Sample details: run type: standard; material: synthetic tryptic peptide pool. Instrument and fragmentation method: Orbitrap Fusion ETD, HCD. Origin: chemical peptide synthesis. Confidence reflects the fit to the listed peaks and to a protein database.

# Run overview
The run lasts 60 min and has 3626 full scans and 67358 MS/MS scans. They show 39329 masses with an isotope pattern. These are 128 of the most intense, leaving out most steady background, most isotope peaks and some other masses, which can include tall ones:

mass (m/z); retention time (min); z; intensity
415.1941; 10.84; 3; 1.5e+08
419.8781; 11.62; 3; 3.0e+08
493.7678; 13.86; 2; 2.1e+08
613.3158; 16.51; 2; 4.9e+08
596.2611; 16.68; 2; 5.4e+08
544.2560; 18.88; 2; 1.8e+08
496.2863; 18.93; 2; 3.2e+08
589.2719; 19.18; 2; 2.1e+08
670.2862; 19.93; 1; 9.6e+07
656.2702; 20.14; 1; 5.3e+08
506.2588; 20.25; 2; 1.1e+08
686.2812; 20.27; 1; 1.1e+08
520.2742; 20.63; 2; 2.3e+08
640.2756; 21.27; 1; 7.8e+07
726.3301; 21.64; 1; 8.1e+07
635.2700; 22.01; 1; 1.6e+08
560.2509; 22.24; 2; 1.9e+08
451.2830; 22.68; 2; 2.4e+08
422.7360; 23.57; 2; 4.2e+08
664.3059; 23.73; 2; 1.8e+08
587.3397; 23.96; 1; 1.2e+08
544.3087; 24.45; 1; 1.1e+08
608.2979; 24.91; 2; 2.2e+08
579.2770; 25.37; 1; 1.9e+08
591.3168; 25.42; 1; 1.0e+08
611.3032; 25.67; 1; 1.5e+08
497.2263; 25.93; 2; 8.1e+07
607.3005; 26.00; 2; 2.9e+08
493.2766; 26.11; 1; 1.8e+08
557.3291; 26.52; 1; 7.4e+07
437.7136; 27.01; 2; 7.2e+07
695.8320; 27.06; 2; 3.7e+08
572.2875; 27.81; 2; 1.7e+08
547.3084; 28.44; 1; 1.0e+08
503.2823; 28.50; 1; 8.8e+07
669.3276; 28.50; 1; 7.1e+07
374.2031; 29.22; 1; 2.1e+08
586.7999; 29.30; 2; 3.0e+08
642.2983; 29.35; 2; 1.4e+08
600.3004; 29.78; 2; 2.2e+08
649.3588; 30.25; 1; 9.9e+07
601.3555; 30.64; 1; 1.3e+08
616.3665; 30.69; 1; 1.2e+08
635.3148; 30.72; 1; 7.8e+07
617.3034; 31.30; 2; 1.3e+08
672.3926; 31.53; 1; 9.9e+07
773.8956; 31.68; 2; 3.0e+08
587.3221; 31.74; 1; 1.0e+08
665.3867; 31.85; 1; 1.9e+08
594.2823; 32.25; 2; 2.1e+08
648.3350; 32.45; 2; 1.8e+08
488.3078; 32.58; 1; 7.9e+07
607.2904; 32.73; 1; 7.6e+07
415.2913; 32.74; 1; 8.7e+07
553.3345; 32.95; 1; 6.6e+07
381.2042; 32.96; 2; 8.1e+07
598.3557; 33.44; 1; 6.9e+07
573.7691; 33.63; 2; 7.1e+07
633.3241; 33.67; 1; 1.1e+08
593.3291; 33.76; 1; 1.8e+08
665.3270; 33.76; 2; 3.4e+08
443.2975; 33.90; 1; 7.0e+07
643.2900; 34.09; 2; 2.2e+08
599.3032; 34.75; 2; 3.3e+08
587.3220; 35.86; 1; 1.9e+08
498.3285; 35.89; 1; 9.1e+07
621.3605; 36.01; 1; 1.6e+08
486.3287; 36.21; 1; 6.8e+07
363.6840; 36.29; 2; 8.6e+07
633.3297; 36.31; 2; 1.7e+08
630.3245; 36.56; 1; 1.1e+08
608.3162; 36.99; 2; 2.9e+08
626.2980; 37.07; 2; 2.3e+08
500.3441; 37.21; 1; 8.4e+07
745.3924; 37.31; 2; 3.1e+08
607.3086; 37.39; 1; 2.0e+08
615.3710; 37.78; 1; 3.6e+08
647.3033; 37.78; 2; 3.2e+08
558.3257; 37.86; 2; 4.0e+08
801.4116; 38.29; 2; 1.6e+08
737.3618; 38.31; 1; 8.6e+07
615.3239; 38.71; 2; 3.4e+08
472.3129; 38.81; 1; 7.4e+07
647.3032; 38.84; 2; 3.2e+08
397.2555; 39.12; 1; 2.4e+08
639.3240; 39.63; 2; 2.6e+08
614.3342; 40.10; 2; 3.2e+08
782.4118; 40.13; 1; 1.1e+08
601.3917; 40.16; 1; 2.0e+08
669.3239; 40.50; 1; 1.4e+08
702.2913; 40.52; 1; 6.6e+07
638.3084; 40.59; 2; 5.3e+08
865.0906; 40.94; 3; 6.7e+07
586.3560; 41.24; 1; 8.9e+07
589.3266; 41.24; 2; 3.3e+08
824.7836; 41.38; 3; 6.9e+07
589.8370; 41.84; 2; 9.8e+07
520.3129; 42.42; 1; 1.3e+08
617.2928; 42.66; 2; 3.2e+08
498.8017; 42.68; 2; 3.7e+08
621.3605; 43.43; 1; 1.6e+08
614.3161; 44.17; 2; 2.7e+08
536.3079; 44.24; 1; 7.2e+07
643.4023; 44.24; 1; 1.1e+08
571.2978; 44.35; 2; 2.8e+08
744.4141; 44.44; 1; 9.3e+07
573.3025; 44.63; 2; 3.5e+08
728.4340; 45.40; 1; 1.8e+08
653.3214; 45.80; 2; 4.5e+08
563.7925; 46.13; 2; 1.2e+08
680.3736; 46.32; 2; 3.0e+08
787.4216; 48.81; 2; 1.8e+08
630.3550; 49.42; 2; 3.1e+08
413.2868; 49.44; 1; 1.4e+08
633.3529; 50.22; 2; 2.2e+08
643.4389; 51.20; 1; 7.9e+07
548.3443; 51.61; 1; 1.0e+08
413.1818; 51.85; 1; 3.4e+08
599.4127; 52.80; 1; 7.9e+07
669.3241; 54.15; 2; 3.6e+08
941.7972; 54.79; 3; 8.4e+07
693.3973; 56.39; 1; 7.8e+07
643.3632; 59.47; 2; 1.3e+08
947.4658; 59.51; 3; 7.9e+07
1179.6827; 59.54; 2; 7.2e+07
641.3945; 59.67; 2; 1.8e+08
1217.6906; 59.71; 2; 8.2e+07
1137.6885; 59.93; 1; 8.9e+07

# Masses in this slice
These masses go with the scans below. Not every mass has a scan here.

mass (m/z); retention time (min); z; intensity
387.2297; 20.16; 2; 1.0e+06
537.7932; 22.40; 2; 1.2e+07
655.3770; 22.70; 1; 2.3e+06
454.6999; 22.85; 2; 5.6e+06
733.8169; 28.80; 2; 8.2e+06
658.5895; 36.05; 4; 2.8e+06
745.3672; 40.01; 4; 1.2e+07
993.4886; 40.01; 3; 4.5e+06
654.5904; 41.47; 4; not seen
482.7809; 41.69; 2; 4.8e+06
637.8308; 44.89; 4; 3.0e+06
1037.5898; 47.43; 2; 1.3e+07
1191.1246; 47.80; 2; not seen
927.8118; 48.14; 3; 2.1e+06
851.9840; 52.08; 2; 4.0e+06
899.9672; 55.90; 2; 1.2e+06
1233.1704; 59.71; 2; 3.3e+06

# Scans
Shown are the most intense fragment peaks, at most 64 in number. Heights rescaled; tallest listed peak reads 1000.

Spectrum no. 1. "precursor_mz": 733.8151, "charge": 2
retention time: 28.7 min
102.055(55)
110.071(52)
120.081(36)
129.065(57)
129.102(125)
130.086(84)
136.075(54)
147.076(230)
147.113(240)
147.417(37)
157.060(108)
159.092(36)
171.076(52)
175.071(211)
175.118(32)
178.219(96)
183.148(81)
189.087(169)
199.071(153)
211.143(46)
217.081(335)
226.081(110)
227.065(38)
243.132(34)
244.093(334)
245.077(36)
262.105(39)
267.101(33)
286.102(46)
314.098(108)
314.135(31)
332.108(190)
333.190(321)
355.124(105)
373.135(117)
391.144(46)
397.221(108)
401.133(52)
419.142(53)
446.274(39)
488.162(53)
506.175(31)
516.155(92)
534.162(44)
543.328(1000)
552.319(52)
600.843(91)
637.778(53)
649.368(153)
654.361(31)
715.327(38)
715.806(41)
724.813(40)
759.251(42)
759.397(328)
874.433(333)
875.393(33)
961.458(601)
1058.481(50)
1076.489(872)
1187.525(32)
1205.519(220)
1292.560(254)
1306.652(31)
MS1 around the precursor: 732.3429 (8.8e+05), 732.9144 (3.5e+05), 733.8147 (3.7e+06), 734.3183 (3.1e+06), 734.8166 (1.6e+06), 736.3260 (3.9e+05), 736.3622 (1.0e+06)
Candidate: SSSEDSDSEPLWK
Conf.: almost certain, 99%
Labelled peaks: 147.113 y1; 333.190 y2; 446.274 y3; 543.328 y4; 759.397 y6; 874.433 y7; 961.458 y8; 1076.489 y9; 1205.519 y10; 1292.560 y11; 175.071 b2; 262.105 b3; 391.144 b4; 506.175 b5; 129.102 y1-H2O; 130.086 y1-NH3; 654.361 y5-H2O; 1058.481 y9-H2O; 1187.525 y10-H2O; 637.778 y11-H2O++; 157.060 b2-H2O; 244.093 b3-H2O; 373.135 b4-H2O; 488.162 b5-H2O; 147.076 a2; 724.813 parent-H2O++; 183.148 internal-PL-CO; 189.087 internal-SE-CO; 199.071 internal-SE-H2O; 211.143 internal-PL; 217.081 internal-SE; 227.065 internal-ED-H2O; 245.077 internal-ED; 314.098 internal-SED-H2O; 314.135 internal-SEP; 332.108 internal-SED; 397.221 internal-PLW; 419.142 internal-SSED; 102.055 E immonium; 159.092 W immonium

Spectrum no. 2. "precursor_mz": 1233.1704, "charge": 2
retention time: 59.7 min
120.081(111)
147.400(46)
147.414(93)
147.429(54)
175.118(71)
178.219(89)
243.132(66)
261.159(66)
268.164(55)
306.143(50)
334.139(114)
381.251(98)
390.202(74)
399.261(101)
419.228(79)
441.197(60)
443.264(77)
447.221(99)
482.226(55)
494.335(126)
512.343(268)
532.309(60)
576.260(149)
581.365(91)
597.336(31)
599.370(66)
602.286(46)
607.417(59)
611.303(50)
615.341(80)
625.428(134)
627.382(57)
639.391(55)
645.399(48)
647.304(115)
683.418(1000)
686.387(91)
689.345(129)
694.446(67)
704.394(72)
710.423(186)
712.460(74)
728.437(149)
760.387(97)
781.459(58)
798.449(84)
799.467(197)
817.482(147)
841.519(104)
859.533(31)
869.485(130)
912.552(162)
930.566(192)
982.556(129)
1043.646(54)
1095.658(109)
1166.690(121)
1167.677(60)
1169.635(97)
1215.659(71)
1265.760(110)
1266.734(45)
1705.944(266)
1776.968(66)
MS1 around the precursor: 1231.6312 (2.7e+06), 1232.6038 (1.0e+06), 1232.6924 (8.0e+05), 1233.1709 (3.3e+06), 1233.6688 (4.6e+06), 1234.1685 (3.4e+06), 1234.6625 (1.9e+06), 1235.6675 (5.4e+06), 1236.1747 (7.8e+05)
Candidate: ADFLELAPDEVVALLADPALGVAR
Conf.: almost certain, 99%
Labelled peaks: 175.118 y1; 683.418 y7; 798.449 y8; 869.485 y9; 982.556 y10; 1095.658 y11; 1166.690 y12; 1265.760 y13; 1705.944 y17; 1776.968 y18; 334.139 b3; 447.221 b4; 576.260 b5; 689.345 b6; 760.387 b7; 306.143 a3; 419.228 a4; 243.132 internal-LE; 261.159 internal-FL; 390.202 internal-FLE; 441.197 internal-PDEV; 611.303 internal-PDEVVA; 120.081 F immonium; 1167.677 y12 M+1

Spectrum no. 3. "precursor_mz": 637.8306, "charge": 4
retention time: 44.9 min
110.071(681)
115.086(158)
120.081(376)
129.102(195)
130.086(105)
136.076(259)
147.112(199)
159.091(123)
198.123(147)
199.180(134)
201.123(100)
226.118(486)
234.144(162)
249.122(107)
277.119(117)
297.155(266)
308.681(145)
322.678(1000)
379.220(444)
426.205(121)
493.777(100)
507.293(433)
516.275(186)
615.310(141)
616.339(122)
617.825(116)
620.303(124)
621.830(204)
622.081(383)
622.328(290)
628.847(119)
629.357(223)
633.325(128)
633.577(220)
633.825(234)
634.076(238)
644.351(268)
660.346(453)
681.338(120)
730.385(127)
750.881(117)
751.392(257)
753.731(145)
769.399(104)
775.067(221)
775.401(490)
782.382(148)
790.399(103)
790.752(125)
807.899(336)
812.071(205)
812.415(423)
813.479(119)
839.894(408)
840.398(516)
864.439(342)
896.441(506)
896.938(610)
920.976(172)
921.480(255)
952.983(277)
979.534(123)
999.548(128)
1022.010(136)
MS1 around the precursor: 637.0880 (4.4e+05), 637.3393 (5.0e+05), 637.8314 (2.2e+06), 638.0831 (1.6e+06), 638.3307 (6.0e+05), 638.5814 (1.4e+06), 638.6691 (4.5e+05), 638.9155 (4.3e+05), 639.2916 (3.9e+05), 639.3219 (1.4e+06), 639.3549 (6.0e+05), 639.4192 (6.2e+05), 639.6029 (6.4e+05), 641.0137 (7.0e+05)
Candidate: PQAPLHLLDEDYLGQARHM(+15.99)LSK
Conf.: almost certain, 99%
Labelled peaks: 147.112 y1; 234.144 y2; 660.346 y11++; 782.382 y13++; 839.894 y14++; 896.441 y15++; 952.983 y16++; 681.338 y17+++; 751.392 y19+++; 775.067 y20+++; 226.118 b2; 297.155 b3; 507.293 b5; 644.351 b6; 322.678 b6++; 379.220 b7++; 615.310 b11++; 129.102 y1-H2O; 130.086 y1-NH3; 979.534 y9-CH4SO; 807.899 y14-CH4SO++; 864.439 y15-CH4SO++; 920.976 y16-CH4SO++; 198.123 a2; 621.830 parent-CH4SO++++; 633.325 parent-H2O++++; 633.577 parent-NH3++++; 201.123 internal-LS; 110.071 H immonium; 136.076 Y immonium; 622.081 parent-CH4SO++++ M+1; 622.328 parent-CH4SO++++ M+2; 633.825 parent-NH3++++ M+1; 634.076 parent-NH3++++ M+2; 775.401 y20+++ M+1; 840.398 y14++ M+1; 896.938 y15++ M+1; 921.480 y16-CH4SO++ M+1

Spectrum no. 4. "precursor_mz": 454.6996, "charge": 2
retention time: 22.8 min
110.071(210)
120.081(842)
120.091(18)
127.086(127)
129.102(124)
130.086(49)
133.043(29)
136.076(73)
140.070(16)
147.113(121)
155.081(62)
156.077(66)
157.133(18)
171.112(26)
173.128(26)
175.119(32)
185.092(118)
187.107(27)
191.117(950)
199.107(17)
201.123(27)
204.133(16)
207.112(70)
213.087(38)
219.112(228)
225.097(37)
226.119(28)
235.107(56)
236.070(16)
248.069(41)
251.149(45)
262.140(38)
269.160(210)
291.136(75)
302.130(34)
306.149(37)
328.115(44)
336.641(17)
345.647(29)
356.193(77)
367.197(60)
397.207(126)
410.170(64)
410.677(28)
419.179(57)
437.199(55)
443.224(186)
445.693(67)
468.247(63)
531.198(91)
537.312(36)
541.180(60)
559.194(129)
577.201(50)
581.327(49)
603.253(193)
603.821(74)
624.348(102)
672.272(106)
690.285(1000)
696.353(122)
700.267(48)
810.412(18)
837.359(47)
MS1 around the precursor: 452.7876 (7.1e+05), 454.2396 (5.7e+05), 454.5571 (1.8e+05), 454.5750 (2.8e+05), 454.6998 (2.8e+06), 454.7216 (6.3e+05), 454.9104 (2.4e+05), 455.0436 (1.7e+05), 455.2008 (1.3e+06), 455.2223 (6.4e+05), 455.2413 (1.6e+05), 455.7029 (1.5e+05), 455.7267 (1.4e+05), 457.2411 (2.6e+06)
Candidate: AFSC(+57.02)HSSL
Conf.: highly likely, 90%
Labelled peaks: 443.224 y4; 837.359 y7; 419.179 y7++; 219.112 b2; 306.149 b3; 603.253 b5; 302.130 b5++; 690.285 b6; 345.647 b6++; 201.123 y2-H2O; 410.170 y7-H2O++; 672.272 b6-H2O; 336.641 b6-H2O++; 191.117 a2; 445.693 parent-H2O++; 207.112 internal-FS-CO; 235.107 internal-FS; 248.069 internal-SC(+57.02); 110.071 H immonium; 120.081 F immonium; 133.043 C(cam) immonium; 410.677 y7-H2O++ M+1

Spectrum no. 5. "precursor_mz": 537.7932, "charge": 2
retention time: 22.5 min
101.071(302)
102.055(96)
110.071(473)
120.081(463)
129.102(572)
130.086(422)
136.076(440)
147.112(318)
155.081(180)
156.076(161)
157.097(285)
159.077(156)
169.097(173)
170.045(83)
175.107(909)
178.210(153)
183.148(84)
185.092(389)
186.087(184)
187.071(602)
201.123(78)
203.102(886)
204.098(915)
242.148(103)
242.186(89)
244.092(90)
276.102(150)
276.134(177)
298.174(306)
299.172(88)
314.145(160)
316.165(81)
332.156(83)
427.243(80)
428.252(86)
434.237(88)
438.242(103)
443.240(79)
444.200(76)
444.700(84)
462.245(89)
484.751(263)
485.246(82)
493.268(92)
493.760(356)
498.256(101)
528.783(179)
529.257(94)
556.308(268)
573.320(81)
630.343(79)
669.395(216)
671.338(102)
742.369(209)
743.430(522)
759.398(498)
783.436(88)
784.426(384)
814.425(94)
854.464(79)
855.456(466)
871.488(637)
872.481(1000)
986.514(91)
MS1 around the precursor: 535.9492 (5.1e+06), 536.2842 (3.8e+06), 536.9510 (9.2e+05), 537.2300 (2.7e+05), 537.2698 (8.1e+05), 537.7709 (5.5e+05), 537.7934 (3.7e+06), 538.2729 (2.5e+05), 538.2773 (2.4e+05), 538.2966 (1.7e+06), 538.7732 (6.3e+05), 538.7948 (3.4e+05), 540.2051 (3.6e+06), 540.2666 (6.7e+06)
Candidate: TTLKEGLQNA
Conf.: almost certain, 99%
Labelled peaks: 204.098 y2; 332.156 y3; 759.398 y7; 872.481 y8; 203.102 b2; 573.320 b5; 630.343 b6; 743.430 b7; 871.488 b8; 493.268 b9++; 186.087 y2-H2O; 187.071 y2-NH3; 314.145 y3-H2O; 742.369 y7-NH3; 855.456 y8-NH3; 185.092 b2-H2O; 298.174 b3-H2O; 854.464 b8-NH3; 484.751 b9-NH3++; 175.107 a2; 528.783 parent-H2O++; 242.148 internal-LQ; 242.186 internal-LK; 299.172 internal-GLQ; 428.252 internal-LKEG; 101.071 Q immonium; 102.055 E immonium; 485.246 b9-NH3++ M+1

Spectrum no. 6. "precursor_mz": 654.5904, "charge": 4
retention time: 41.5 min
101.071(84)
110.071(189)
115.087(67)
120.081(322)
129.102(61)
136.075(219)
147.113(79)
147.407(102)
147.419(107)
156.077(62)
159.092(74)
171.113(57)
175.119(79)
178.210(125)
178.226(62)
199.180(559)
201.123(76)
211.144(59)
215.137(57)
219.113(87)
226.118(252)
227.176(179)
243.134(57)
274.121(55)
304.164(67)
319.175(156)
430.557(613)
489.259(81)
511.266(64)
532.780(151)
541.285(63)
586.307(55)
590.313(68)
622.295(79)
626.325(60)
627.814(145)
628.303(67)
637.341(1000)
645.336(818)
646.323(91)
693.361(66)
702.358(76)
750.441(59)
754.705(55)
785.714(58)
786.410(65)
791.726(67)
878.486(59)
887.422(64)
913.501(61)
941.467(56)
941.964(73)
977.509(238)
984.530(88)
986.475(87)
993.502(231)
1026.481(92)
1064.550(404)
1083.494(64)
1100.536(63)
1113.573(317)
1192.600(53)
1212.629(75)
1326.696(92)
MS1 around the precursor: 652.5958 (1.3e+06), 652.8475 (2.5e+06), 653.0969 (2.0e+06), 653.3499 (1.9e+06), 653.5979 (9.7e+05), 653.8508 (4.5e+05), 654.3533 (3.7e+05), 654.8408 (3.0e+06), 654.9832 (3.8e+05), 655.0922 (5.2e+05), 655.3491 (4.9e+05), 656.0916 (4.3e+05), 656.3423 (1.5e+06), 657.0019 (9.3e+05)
Candidate: LIQMTHFLEVNPQADQLPHVER
Conf.: almost certain, 99%
Labelled peaks: 175.119 y1; 304.164 y2; 637.341 y5; 319.175 y5++; 750.441 y6; 878.486 y7; 993.502 y8; 1064.550 y9; 532.780 y9++; 1192.600 y10; 645.336 y11++; 430.557 y11+++; 702.358 y12++; 626.325 y21++++; 227.176 b2; 984.530 b8; 1113.573 b9; 1212.629 b10; 1326.696 b11; 693.361 y12-H2O++; 199.180 a2; 211.144 internal-LP; 215.137 internal-LE-CO; 226.118 internal-PQ; 243.134 internal-LE; 101.071 Q immonium; 110.071 H immonium; 120.081 F immonium

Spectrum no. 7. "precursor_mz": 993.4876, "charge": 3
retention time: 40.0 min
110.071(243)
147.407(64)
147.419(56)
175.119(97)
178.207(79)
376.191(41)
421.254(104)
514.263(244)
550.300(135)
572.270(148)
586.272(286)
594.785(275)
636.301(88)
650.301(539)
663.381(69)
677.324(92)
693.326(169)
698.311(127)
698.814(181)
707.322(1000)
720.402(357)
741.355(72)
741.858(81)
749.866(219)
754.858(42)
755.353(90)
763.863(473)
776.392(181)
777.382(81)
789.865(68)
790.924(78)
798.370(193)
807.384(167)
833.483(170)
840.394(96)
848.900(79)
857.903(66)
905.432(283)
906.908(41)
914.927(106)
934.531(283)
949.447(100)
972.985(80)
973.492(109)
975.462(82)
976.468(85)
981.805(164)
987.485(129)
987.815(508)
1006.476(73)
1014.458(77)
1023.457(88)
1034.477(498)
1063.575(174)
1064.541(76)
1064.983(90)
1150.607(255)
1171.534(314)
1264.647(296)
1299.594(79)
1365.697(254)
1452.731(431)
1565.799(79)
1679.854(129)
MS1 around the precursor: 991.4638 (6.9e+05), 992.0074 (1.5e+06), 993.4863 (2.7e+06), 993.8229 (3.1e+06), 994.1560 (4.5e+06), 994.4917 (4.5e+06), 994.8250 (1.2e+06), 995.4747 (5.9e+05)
Candidate: ERLDYVEEHQNLSTNSETLGIEVFR
Conf.: almost certain, 98%
Labelled peaks: 175.119 y1; 421.254 y3; 550.300 y4; 663.381 y5; 720.402 y6; 833.483 y7; 934.531 y8; 1063.575 y9; 1150.607 y10; 1264.647 y11; 1365.697 y12; 1452.731 y13; 1565.799 y14; 1679.854 y15; 972.985 y17++; 514.263 b4; 677.324 b5; 776.392 b6; 905.432 b7; 1034.477 b8; 1171.534 b9; 586.272 b9++; 1299.594 b10; 650.301 b10++; 707.322 b11++; 763.863 b12++; 807.384 b13++; 857.903 b14++; 914.927 b15++; 698.311 b11-H2O++; 698.814 b11-NH3++; 754.858 b12-H2O++; 755.353 b12-NH3++; 798.370 b13-H2O++; 848.900 b14-H2O++; 1014.458 b17-NH3++; 1006.476 a8; 987.485 parent-H2O+++; 987.815 parent-NH3+++; 376.191 internal-EVF; 110.071 H immonium; 777.382 b6 M+1; 973.492 y17++ M+1

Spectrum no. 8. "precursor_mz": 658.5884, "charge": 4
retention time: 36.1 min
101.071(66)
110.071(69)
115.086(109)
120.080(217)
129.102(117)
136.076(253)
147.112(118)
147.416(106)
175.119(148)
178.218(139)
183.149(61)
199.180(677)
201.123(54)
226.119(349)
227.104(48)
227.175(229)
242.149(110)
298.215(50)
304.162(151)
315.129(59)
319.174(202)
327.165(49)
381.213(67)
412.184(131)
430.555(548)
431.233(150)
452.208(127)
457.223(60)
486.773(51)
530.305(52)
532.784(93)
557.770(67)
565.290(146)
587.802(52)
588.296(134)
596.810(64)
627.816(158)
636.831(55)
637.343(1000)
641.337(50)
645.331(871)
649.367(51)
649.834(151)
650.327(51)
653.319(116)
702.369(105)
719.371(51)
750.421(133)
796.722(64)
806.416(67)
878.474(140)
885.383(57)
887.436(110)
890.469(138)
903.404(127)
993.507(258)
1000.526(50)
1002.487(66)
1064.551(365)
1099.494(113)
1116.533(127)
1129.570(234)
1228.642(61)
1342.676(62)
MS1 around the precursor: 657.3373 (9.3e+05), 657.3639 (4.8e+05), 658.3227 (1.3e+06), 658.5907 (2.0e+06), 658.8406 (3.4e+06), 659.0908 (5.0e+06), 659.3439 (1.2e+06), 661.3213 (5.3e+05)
Relative to scan 6, the neutral mass is about 15.99 Da heavier. The peaks in common include that scan's y5++, y7, y8, y9, y9++, y11++, y11+++ and y12++. Moved by the same mass: scan 6's b8 to 1000.526, b9 to 1129.570, b10 to 1228.642, b11 to 1342.676.
Candidate: LIQM(+15.99)THFLEVNPQADQLPHVER
Conf.: almost certain, 99%
Labelled peaks: 175.119 y1; 304.162 y2; 637.343 y5; 319.174 y5++; 750.421 y6; 878.474 y7; 993.507 y8; 1064.551 y9; 532.784 y9++; 596.810 y10++; 645.331 y11++; 430.555 y11+++; 702.369 y12++; 227.175 b2; 887.436 b7; 1000.526 b8; 1129.570 b9; 565.290 b9++; 1228.642 b10; 1342.676 b11; 431.233 y7-NH3++; 587.802 y10-H2O++; 588.296 y10-NH3++; 636.831 y11-NH3++; 199.180 a2; 226.119 internal-PQ; 242.149 internal-IQ; 315.129 internal-QAD; 412.184 internal-PQAD; 653.319 internal-PQADQL; 101.071 Q immonium; 110.071 H immonium; 120.080 F immonium

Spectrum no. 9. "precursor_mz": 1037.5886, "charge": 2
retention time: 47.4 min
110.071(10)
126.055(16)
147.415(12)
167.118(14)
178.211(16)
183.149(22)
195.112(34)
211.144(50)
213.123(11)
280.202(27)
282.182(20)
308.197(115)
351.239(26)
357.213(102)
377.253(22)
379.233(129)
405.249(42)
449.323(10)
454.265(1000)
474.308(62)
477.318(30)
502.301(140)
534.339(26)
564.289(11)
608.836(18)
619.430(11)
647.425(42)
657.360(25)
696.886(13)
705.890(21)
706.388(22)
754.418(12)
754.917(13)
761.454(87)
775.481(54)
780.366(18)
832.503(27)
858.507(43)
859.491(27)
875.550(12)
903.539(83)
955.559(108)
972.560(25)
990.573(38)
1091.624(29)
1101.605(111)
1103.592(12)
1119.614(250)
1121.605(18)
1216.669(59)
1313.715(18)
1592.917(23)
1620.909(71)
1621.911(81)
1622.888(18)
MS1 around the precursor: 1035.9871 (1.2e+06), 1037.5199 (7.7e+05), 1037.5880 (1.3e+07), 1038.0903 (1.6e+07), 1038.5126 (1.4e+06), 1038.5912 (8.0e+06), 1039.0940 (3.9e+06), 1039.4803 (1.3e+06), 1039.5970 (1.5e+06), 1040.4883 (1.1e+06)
Candidate: ILIHGLQGASEPPPPLPPLAG
Conf.: almost certain, 99%
Labelled peaks: 357.213 y4; 454.265 y5; 761.454 y8; 858.507 y9; 955.559 y10; 477.318 b4; 534.339 b5; 647.425 b6; 775.481 b7; 832.503 b8; 903.539 b9; 990.573 b10; 1119.614 b11; 1216.669 b12; 608.836 b12++; 1313.715 b13; 657.360 b13++; 705.890 b14++; 754.418 b15++; 1620.909 b16; 859.491 b17++; 972.560 b10-H2O; 1101.605 b11-H2O; 696.886 b14-H2O++; 449.323 a4; 619.430 a6; 875.550 a9; 1091.624 a11; 1592.917 a16; 167.118 internal-PP-CO; 183.149 internal-PL-CO; 195.112 internal-PP; 211.144 internal-PL; 282.182 internal-PLA; 308.197 internal-PPL; 379.233 internal-PPLA; 405.249 internal-PPPL; 502.301 internal-PPPPL; 110.071 H immonium; 706.388 b14++ M+1; 754.917 b15++ M+1; 1621.911 b16 M+1; 1622.888 b16 M+2

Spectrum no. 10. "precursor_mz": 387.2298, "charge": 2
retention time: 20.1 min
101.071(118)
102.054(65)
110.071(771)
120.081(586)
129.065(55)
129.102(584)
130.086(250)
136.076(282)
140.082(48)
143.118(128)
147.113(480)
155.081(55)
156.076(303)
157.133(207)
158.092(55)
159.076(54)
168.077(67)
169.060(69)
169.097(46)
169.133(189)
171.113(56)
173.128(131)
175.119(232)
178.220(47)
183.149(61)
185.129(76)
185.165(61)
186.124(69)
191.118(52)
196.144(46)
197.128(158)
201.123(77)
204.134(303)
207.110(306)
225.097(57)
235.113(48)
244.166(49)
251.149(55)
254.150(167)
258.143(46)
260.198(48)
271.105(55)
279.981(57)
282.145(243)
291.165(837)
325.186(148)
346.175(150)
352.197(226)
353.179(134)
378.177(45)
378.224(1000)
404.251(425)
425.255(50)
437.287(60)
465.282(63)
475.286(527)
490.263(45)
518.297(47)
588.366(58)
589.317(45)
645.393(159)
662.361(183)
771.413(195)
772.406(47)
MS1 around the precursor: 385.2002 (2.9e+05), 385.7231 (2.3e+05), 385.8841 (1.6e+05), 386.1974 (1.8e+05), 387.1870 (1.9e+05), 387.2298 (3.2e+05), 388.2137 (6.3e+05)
Candidate: QGLAISGK
Conf.: almost certain, 99%
Labelled peaks: 147.113 y1; 204.134 y2; 291.165 y3; 404.251 y4; 475.286 y5; 588.366 y6; 645.393 y7; 129.102 y1-H2O; 130.086 y1-NH3; 186.124 y2-H2O; 168.077 b2-H2O; 169.060 b2-NH3; 282.145 b3-NH3; 352.197 b4-H2O; 353.179 b4-NH3; 465.282 b5-H2O; 101.071 a1; 158.092 a2; 378.224 parent-H2O++; 143.118 internal-GL-CO; 157.133 internal-LA-CO; 171.113 internal-GL; 173.128 internal-IS-CO; 185.129 internal-LA; 201.123 internal-IS; 258.143 internal-ISG

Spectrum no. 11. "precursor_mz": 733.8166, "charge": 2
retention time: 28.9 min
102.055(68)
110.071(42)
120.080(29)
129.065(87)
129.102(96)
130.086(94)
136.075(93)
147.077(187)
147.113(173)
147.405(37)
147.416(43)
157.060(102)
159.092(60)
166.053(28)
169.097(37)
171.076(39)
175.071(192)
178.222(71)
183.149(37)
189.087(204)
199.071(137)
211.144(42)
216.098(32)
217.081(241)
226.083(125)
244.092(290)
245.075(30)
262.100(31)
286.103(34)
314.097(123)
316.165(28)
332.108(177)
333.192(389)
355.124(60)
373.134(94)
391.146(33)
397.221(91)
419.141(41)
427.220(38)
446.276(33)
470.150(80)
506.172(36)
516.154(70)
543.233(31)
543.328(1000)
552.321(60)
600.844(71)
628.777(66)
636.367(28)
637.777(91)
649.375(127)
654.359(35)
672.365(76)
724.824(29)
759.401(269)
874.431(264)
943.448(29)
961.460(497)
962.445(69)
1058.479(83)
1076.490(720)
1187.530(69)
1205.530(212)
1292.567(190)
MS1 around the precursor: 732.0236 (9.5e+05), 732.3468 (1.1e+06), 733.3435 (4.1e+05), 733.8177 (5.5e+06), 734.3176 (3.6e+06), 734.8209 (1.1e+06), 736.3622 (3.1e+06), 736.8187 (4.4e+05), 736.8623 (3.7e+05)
The same precursor as scan 1 and at about the same time. Recurring here: that scan's y3, y4, y6, y7, y8, y9, y10 and y11.
Candidate: SSSEDSDSEPLWK
Conf.: almost certain, 99%
Labelled peaks: 147.113 y1; 333.192 y2; 446.276 y3; 543.328 y4; 672.365 y5; 759.401 y6; 874.431 y7; 961.460 y8; 1076.490 y9; 1205.530 y10; 1292.567 y11; 175.071 b2; 262.100 b3; 391.146 b4; 506.172 b5; 129.102 y1-H2O; 130.086 y1-NH3; 316.165 y2-NH3; 654.359 y5-H2O; 943.448 y8-H2O; 1058.479 y9-H2O; 1187.530 y10-H2O; 637.777 y11-H2O++; 157.060 b2-H2O; 244.092 b3-H2O; 373.134 b4-H2O; 147.077 a2; 183.149 internal-PL-CO; 189.087 internal-SE-CO; 199.071 internal-SE-H2O; 211.144 internal-PL; 217.081 internal-SE; 245.075 internal-ED; 314.097 internal-SED-H2O; 332.108 internal-SED; 397.221 internal-PLW; 419.141 internal-SSED; 427.220 internal-SEPL; 102.055 E immonium; 159.092 W immonium

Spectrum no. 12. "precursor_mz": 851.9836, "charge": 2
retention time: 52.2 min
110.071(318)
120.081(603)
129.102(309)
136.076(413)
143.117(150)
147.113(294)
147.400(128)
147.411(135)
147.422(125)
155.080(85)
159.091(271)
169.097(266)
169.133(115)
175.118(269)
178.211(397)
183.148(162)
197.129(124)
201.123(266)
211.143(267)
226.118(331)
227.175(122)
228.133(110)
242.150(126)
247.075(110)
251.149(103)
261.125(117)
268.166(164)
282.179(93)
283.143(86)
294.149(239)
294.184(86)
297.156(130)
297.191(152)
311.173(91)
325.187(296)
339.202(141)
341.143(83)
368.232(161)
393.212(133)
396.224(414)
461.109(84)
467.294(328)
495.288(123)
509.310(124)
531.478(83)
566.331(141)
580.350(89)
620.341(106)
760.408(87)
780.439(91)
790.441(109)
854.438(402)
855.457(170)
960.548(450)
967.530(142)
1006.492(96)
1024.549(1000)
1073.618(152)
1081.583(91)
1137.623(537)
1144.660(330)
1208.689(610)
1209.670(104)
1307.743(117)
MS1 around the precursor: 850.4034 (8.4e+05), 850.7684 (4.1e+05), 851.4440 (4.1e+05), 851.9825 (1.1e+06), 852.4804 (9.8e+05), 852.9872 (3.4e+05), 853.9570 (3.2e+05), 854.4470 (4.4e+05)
Candidate: NIPAVALGIFSGGIVM(+15.99)K
Conf.: almost certain, 99%
Labelled peaks: 147.113 y1; 294.149 y2; 393.212 y3; 620.341 y6; 854.438 y8; 967.530 y9; 1024.549 y10; 1137.623 y11; 1208.689 y12; 1307.743 y13; 228.133 b2; 325.187 b3; 396.224 b4; 495.288 b5; 566.331 b6; 129.102 y1-H2O; 790.441 y8-CH4SO; 960.548 y10-CH4SO; 1144.660 y12-CH4SO; 297.191 a3; 368.232 a4; 467.294 a5; 242.150 internal-AVA; 268.166 internal-PAV; 282.179 internal-IPA; 339.202 internal-PAVA; 509.310 internal-PAVALG; 120.081 F immonium

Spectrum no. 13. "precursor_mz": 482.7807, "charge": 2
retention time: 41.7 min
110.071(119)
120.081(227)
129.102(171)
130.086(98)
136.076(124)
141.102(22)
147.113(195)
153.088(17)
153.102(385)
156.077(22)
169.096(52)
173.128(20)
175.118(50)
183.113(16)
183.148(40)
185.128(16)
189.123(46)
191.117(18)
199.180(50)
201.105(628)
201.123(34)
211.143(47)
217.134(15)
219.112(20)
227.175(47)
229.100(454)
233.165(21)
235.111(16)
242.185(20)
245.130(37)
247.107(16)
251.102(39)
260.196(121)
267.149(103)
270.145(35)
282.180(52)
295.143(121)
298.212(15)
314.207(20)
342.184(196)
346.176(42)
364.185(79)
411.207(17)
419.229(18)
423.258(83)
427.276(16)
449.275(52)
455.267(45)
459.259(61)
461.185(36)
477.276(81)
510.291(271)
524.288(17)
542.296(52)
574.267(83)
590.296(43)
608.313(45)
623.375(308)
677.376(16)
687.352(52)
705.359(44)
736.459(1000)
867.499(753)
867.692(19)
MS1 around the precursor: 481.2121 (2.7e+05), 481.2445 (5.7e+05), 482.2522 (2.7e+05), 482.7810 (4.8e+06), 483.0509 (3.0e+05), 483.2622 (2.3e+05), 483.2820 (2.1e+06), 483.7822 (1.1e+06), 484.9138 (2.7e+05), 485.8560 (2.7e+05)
Candidate: PMLISYLK
Conf.: almost certain, 99%
Labelled peaks: 147.113 y1; 260.196 y2; 423.258 y3; 510.291 y4; 623.375 y5; 736.459 y6; 867.499 y7; 229.100 b2; 342.184 b3; 455.267 b4; 542.296 b5; 705.359 b6; 129.102 y1-H2O; 130.086 y1-NH3; 242.185 y2-H2O; 524.288 b5-H2O; 687.352 b6-H2O; 201.105 a2; 427.276 a4; 677.376 a6; 173.128 internal-IS-CO; 183.113 internal-IS-H2O; 199.180 internal-LI-CO; 201.123 internal-IS; 217.134 internal-ML-CO; 227.175 internal-LI; 245.130 internal-ML; 251.102 internal-SY; 314.207 internal-LIS; 346.176 internal-ISY-H2O; 364.185 internal-ISY; 477.276 internal-LISY; 136.076 Y immonium

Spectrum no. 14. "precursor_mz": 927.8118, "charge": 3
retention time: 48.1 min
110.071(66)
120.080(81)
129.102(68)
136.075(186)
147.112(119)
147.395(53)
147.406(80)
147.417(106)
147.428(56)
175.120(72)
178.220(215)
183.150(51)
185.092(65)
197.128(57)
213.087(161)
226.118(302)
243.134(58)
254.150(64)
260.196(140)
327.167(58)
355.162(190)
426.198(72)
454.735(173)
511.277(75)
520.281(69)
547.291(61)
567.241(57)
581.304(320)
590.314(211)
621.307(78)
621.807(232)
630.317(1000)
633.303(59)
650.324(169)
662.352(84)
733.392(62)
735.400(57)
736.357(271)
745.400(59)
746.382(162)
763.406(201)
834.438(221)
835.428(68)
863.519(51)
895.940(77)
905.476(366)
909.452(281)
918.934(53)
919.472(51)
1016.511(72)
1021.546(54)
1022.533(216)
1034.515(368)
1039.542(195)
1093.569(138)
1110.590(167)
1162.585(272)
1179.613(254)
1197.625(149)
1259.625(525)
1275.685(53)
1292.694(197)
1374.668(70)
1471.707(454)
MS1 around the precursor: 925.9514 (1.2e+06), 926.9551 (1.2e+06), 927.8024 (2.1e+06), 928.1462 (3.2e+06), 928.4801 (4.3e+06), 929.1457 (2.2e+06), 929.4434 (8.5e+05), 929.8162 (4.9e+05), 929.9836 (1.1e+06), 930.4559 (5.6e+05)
Candidate: QAEIAHLYIASLPDPQEATAC(+57.02)LELK
Conf.: almost certain, 99%
Labelled peaks: 147.112 y1; 260.196 y2; 662.352 y5; 733.392 y6; 834.438 y7; 905.476 y8; 1034.515 y9; 1162.585 y10; 1259.625 y11; 630.317 y11++; 1471.707 y13; 736.357 y13++; 650.324 b6; 763.406 b7; 520.281 b9++; 1110.590 b10; 1197.625 b11; 129.102 y1-H2O; 1016.511 y9-H2O; 621.307 y11-H2O++; 621.807 y11-NH3++; 919.472 y17-H2O++; 633.303 b6-NH3; 745.400 b7-H2O; 746.382 b7-NH3; 909.452 b8-NH3; 454.735 b8-H2O++; 1021.546 b9-H2O; 1022.533 b9-NH3; 511.277 b9-H2O++; 1093.569 b10-NH3; 547.291 b10-NH3++; 1179.613 b11-H2O; 590.314 b11-H2O++; 1292.694 b12-H2O; 185.092 internal-PD-CO; 213.087 internal-PD; 226.118 internal-PQ; 243.134 internal-EI; 355.162 internal-PQE; 426.198 internal-PQEA; 567.241 internal-PDPQE; 110.071 H immonium; 136.075 Y immonium; 835.428 y7 M+1

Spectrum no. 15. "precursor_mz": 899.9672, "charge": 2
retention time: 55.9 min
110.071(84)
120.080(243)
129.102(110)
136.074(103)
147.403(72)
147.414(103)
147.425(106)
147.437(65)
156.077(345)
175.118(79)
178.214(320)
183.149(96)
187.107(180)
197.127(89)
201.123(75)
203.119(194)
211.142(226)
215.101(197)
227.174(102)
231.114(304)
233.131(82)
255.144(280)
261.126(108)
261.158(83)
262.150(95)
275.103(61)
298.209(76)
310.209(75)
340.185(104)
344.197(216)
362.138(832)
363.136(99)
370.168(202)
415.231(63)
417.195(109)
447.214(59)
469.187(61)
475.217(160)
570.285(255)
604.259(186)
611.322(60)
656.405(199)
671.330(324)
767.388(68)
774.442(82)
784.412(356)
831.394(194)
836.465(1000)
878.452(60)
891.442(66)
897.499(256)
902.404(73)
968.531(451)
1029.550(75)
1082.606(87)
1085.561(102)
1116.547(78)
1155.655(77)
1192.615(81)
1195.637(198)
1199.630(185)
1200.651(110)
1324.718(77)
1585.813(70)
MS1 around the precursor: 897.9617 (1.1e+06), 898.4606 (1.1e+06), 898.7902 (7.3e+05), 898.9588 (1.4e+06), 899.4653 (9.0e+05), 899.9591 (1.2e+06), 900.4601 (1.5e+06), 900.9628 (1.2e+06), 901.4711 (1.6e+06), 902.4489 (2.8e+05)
Candidate: DVM(+15.99)LENLALLTSLDVH
Conf.: almost certain, 99%
Labelled peaks: 156.077 y1; 255.144 y2; 370.168 y3; 570.285 y5; 671.330 y6; 784.412 y7; 897.499 y8; 968.531 y9; 1195.637 y11; 1324.718 y12; 215.101 b2; 362.138 b3; 475.217 b4; 604.259 b5; 831.394 b7; 767.388 b7-CH4SO; 187.107 a2; 891.442 parent-NH3++; 201.123 internal-SL; 227.174 internal-LL; 233.131 internal-M(+15.99)L-CO; 261.126 internal-M(+15.99)L; 298.209 internal-LAL; 417.195 internal-TSLD; 110.071 H immonium; 363.136 b3 M+1

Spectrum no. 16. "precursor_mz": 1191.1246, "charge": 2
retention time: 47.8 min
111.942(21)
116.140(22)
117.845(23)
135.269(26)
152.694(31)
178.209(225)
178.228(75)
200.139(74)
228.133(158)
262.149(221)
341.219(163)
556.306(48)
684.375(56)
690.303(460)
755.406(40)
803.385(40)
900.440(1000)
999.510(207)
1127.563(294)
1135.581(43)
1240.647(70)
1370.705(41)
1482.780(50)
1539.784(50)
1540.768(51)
Candidate: NLLQSGAASGLELQVPLPSEDSR
Conf.: almost certain, 99%
Labelled peaks: 262.149 y2; 690.303 y6; 803.385 y7; 900.440 y8; 999.510 y9; 1127.563 y10; 1240.647 y11; 1482.780 y13; 1539.784 y14; 228.133 b2; 341.219 b3; 556.306 b5; 755.406 b8; 200.139 a2; 1540.768 y14 M+1

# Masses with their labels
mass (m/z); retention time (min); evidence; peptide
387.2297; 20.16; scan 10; QGLAISGK
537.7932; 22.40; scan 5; TTLKEGLQNA
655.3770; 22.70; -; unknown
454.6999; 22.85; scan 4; AFSC(+57.02)HSSL
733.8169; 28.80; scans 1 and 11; SSSEDSDSEPLWK
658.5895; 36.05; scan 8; LIQM(+15.99)THFLEVNPQADQLPHVER
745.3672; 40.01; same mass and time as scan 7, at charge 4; ERLDYVEEHQNLSTNSETLGIEVFR
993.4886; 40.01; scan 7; ERLDYVEEHQNLSTNSETLGIEVFR
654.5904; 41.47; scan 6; LIQMTHFLEVNPQADQLPHVER
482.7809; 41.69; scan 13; PMLISYLK
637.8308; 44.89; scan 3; PQAPLHLLDEDYLGQARHM(+15.99)LSK
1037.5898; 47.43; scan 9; ILIHGLQGASEPPPPLPPLAG
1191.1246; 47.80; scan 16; NLLQSGAASGLELQVPLPSEDSR
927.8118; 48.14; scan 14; QAEIAHLYIASLPDPQEATAC(+57.02)LELK
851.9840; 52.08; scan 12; NIPAVALGIFSGGIVM(+15.99)K
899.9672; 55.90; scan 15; DVM(+15.99)LENLALLTSLDVH
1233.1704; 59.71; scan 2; ADFLELAPDEVVALLADPALGVAR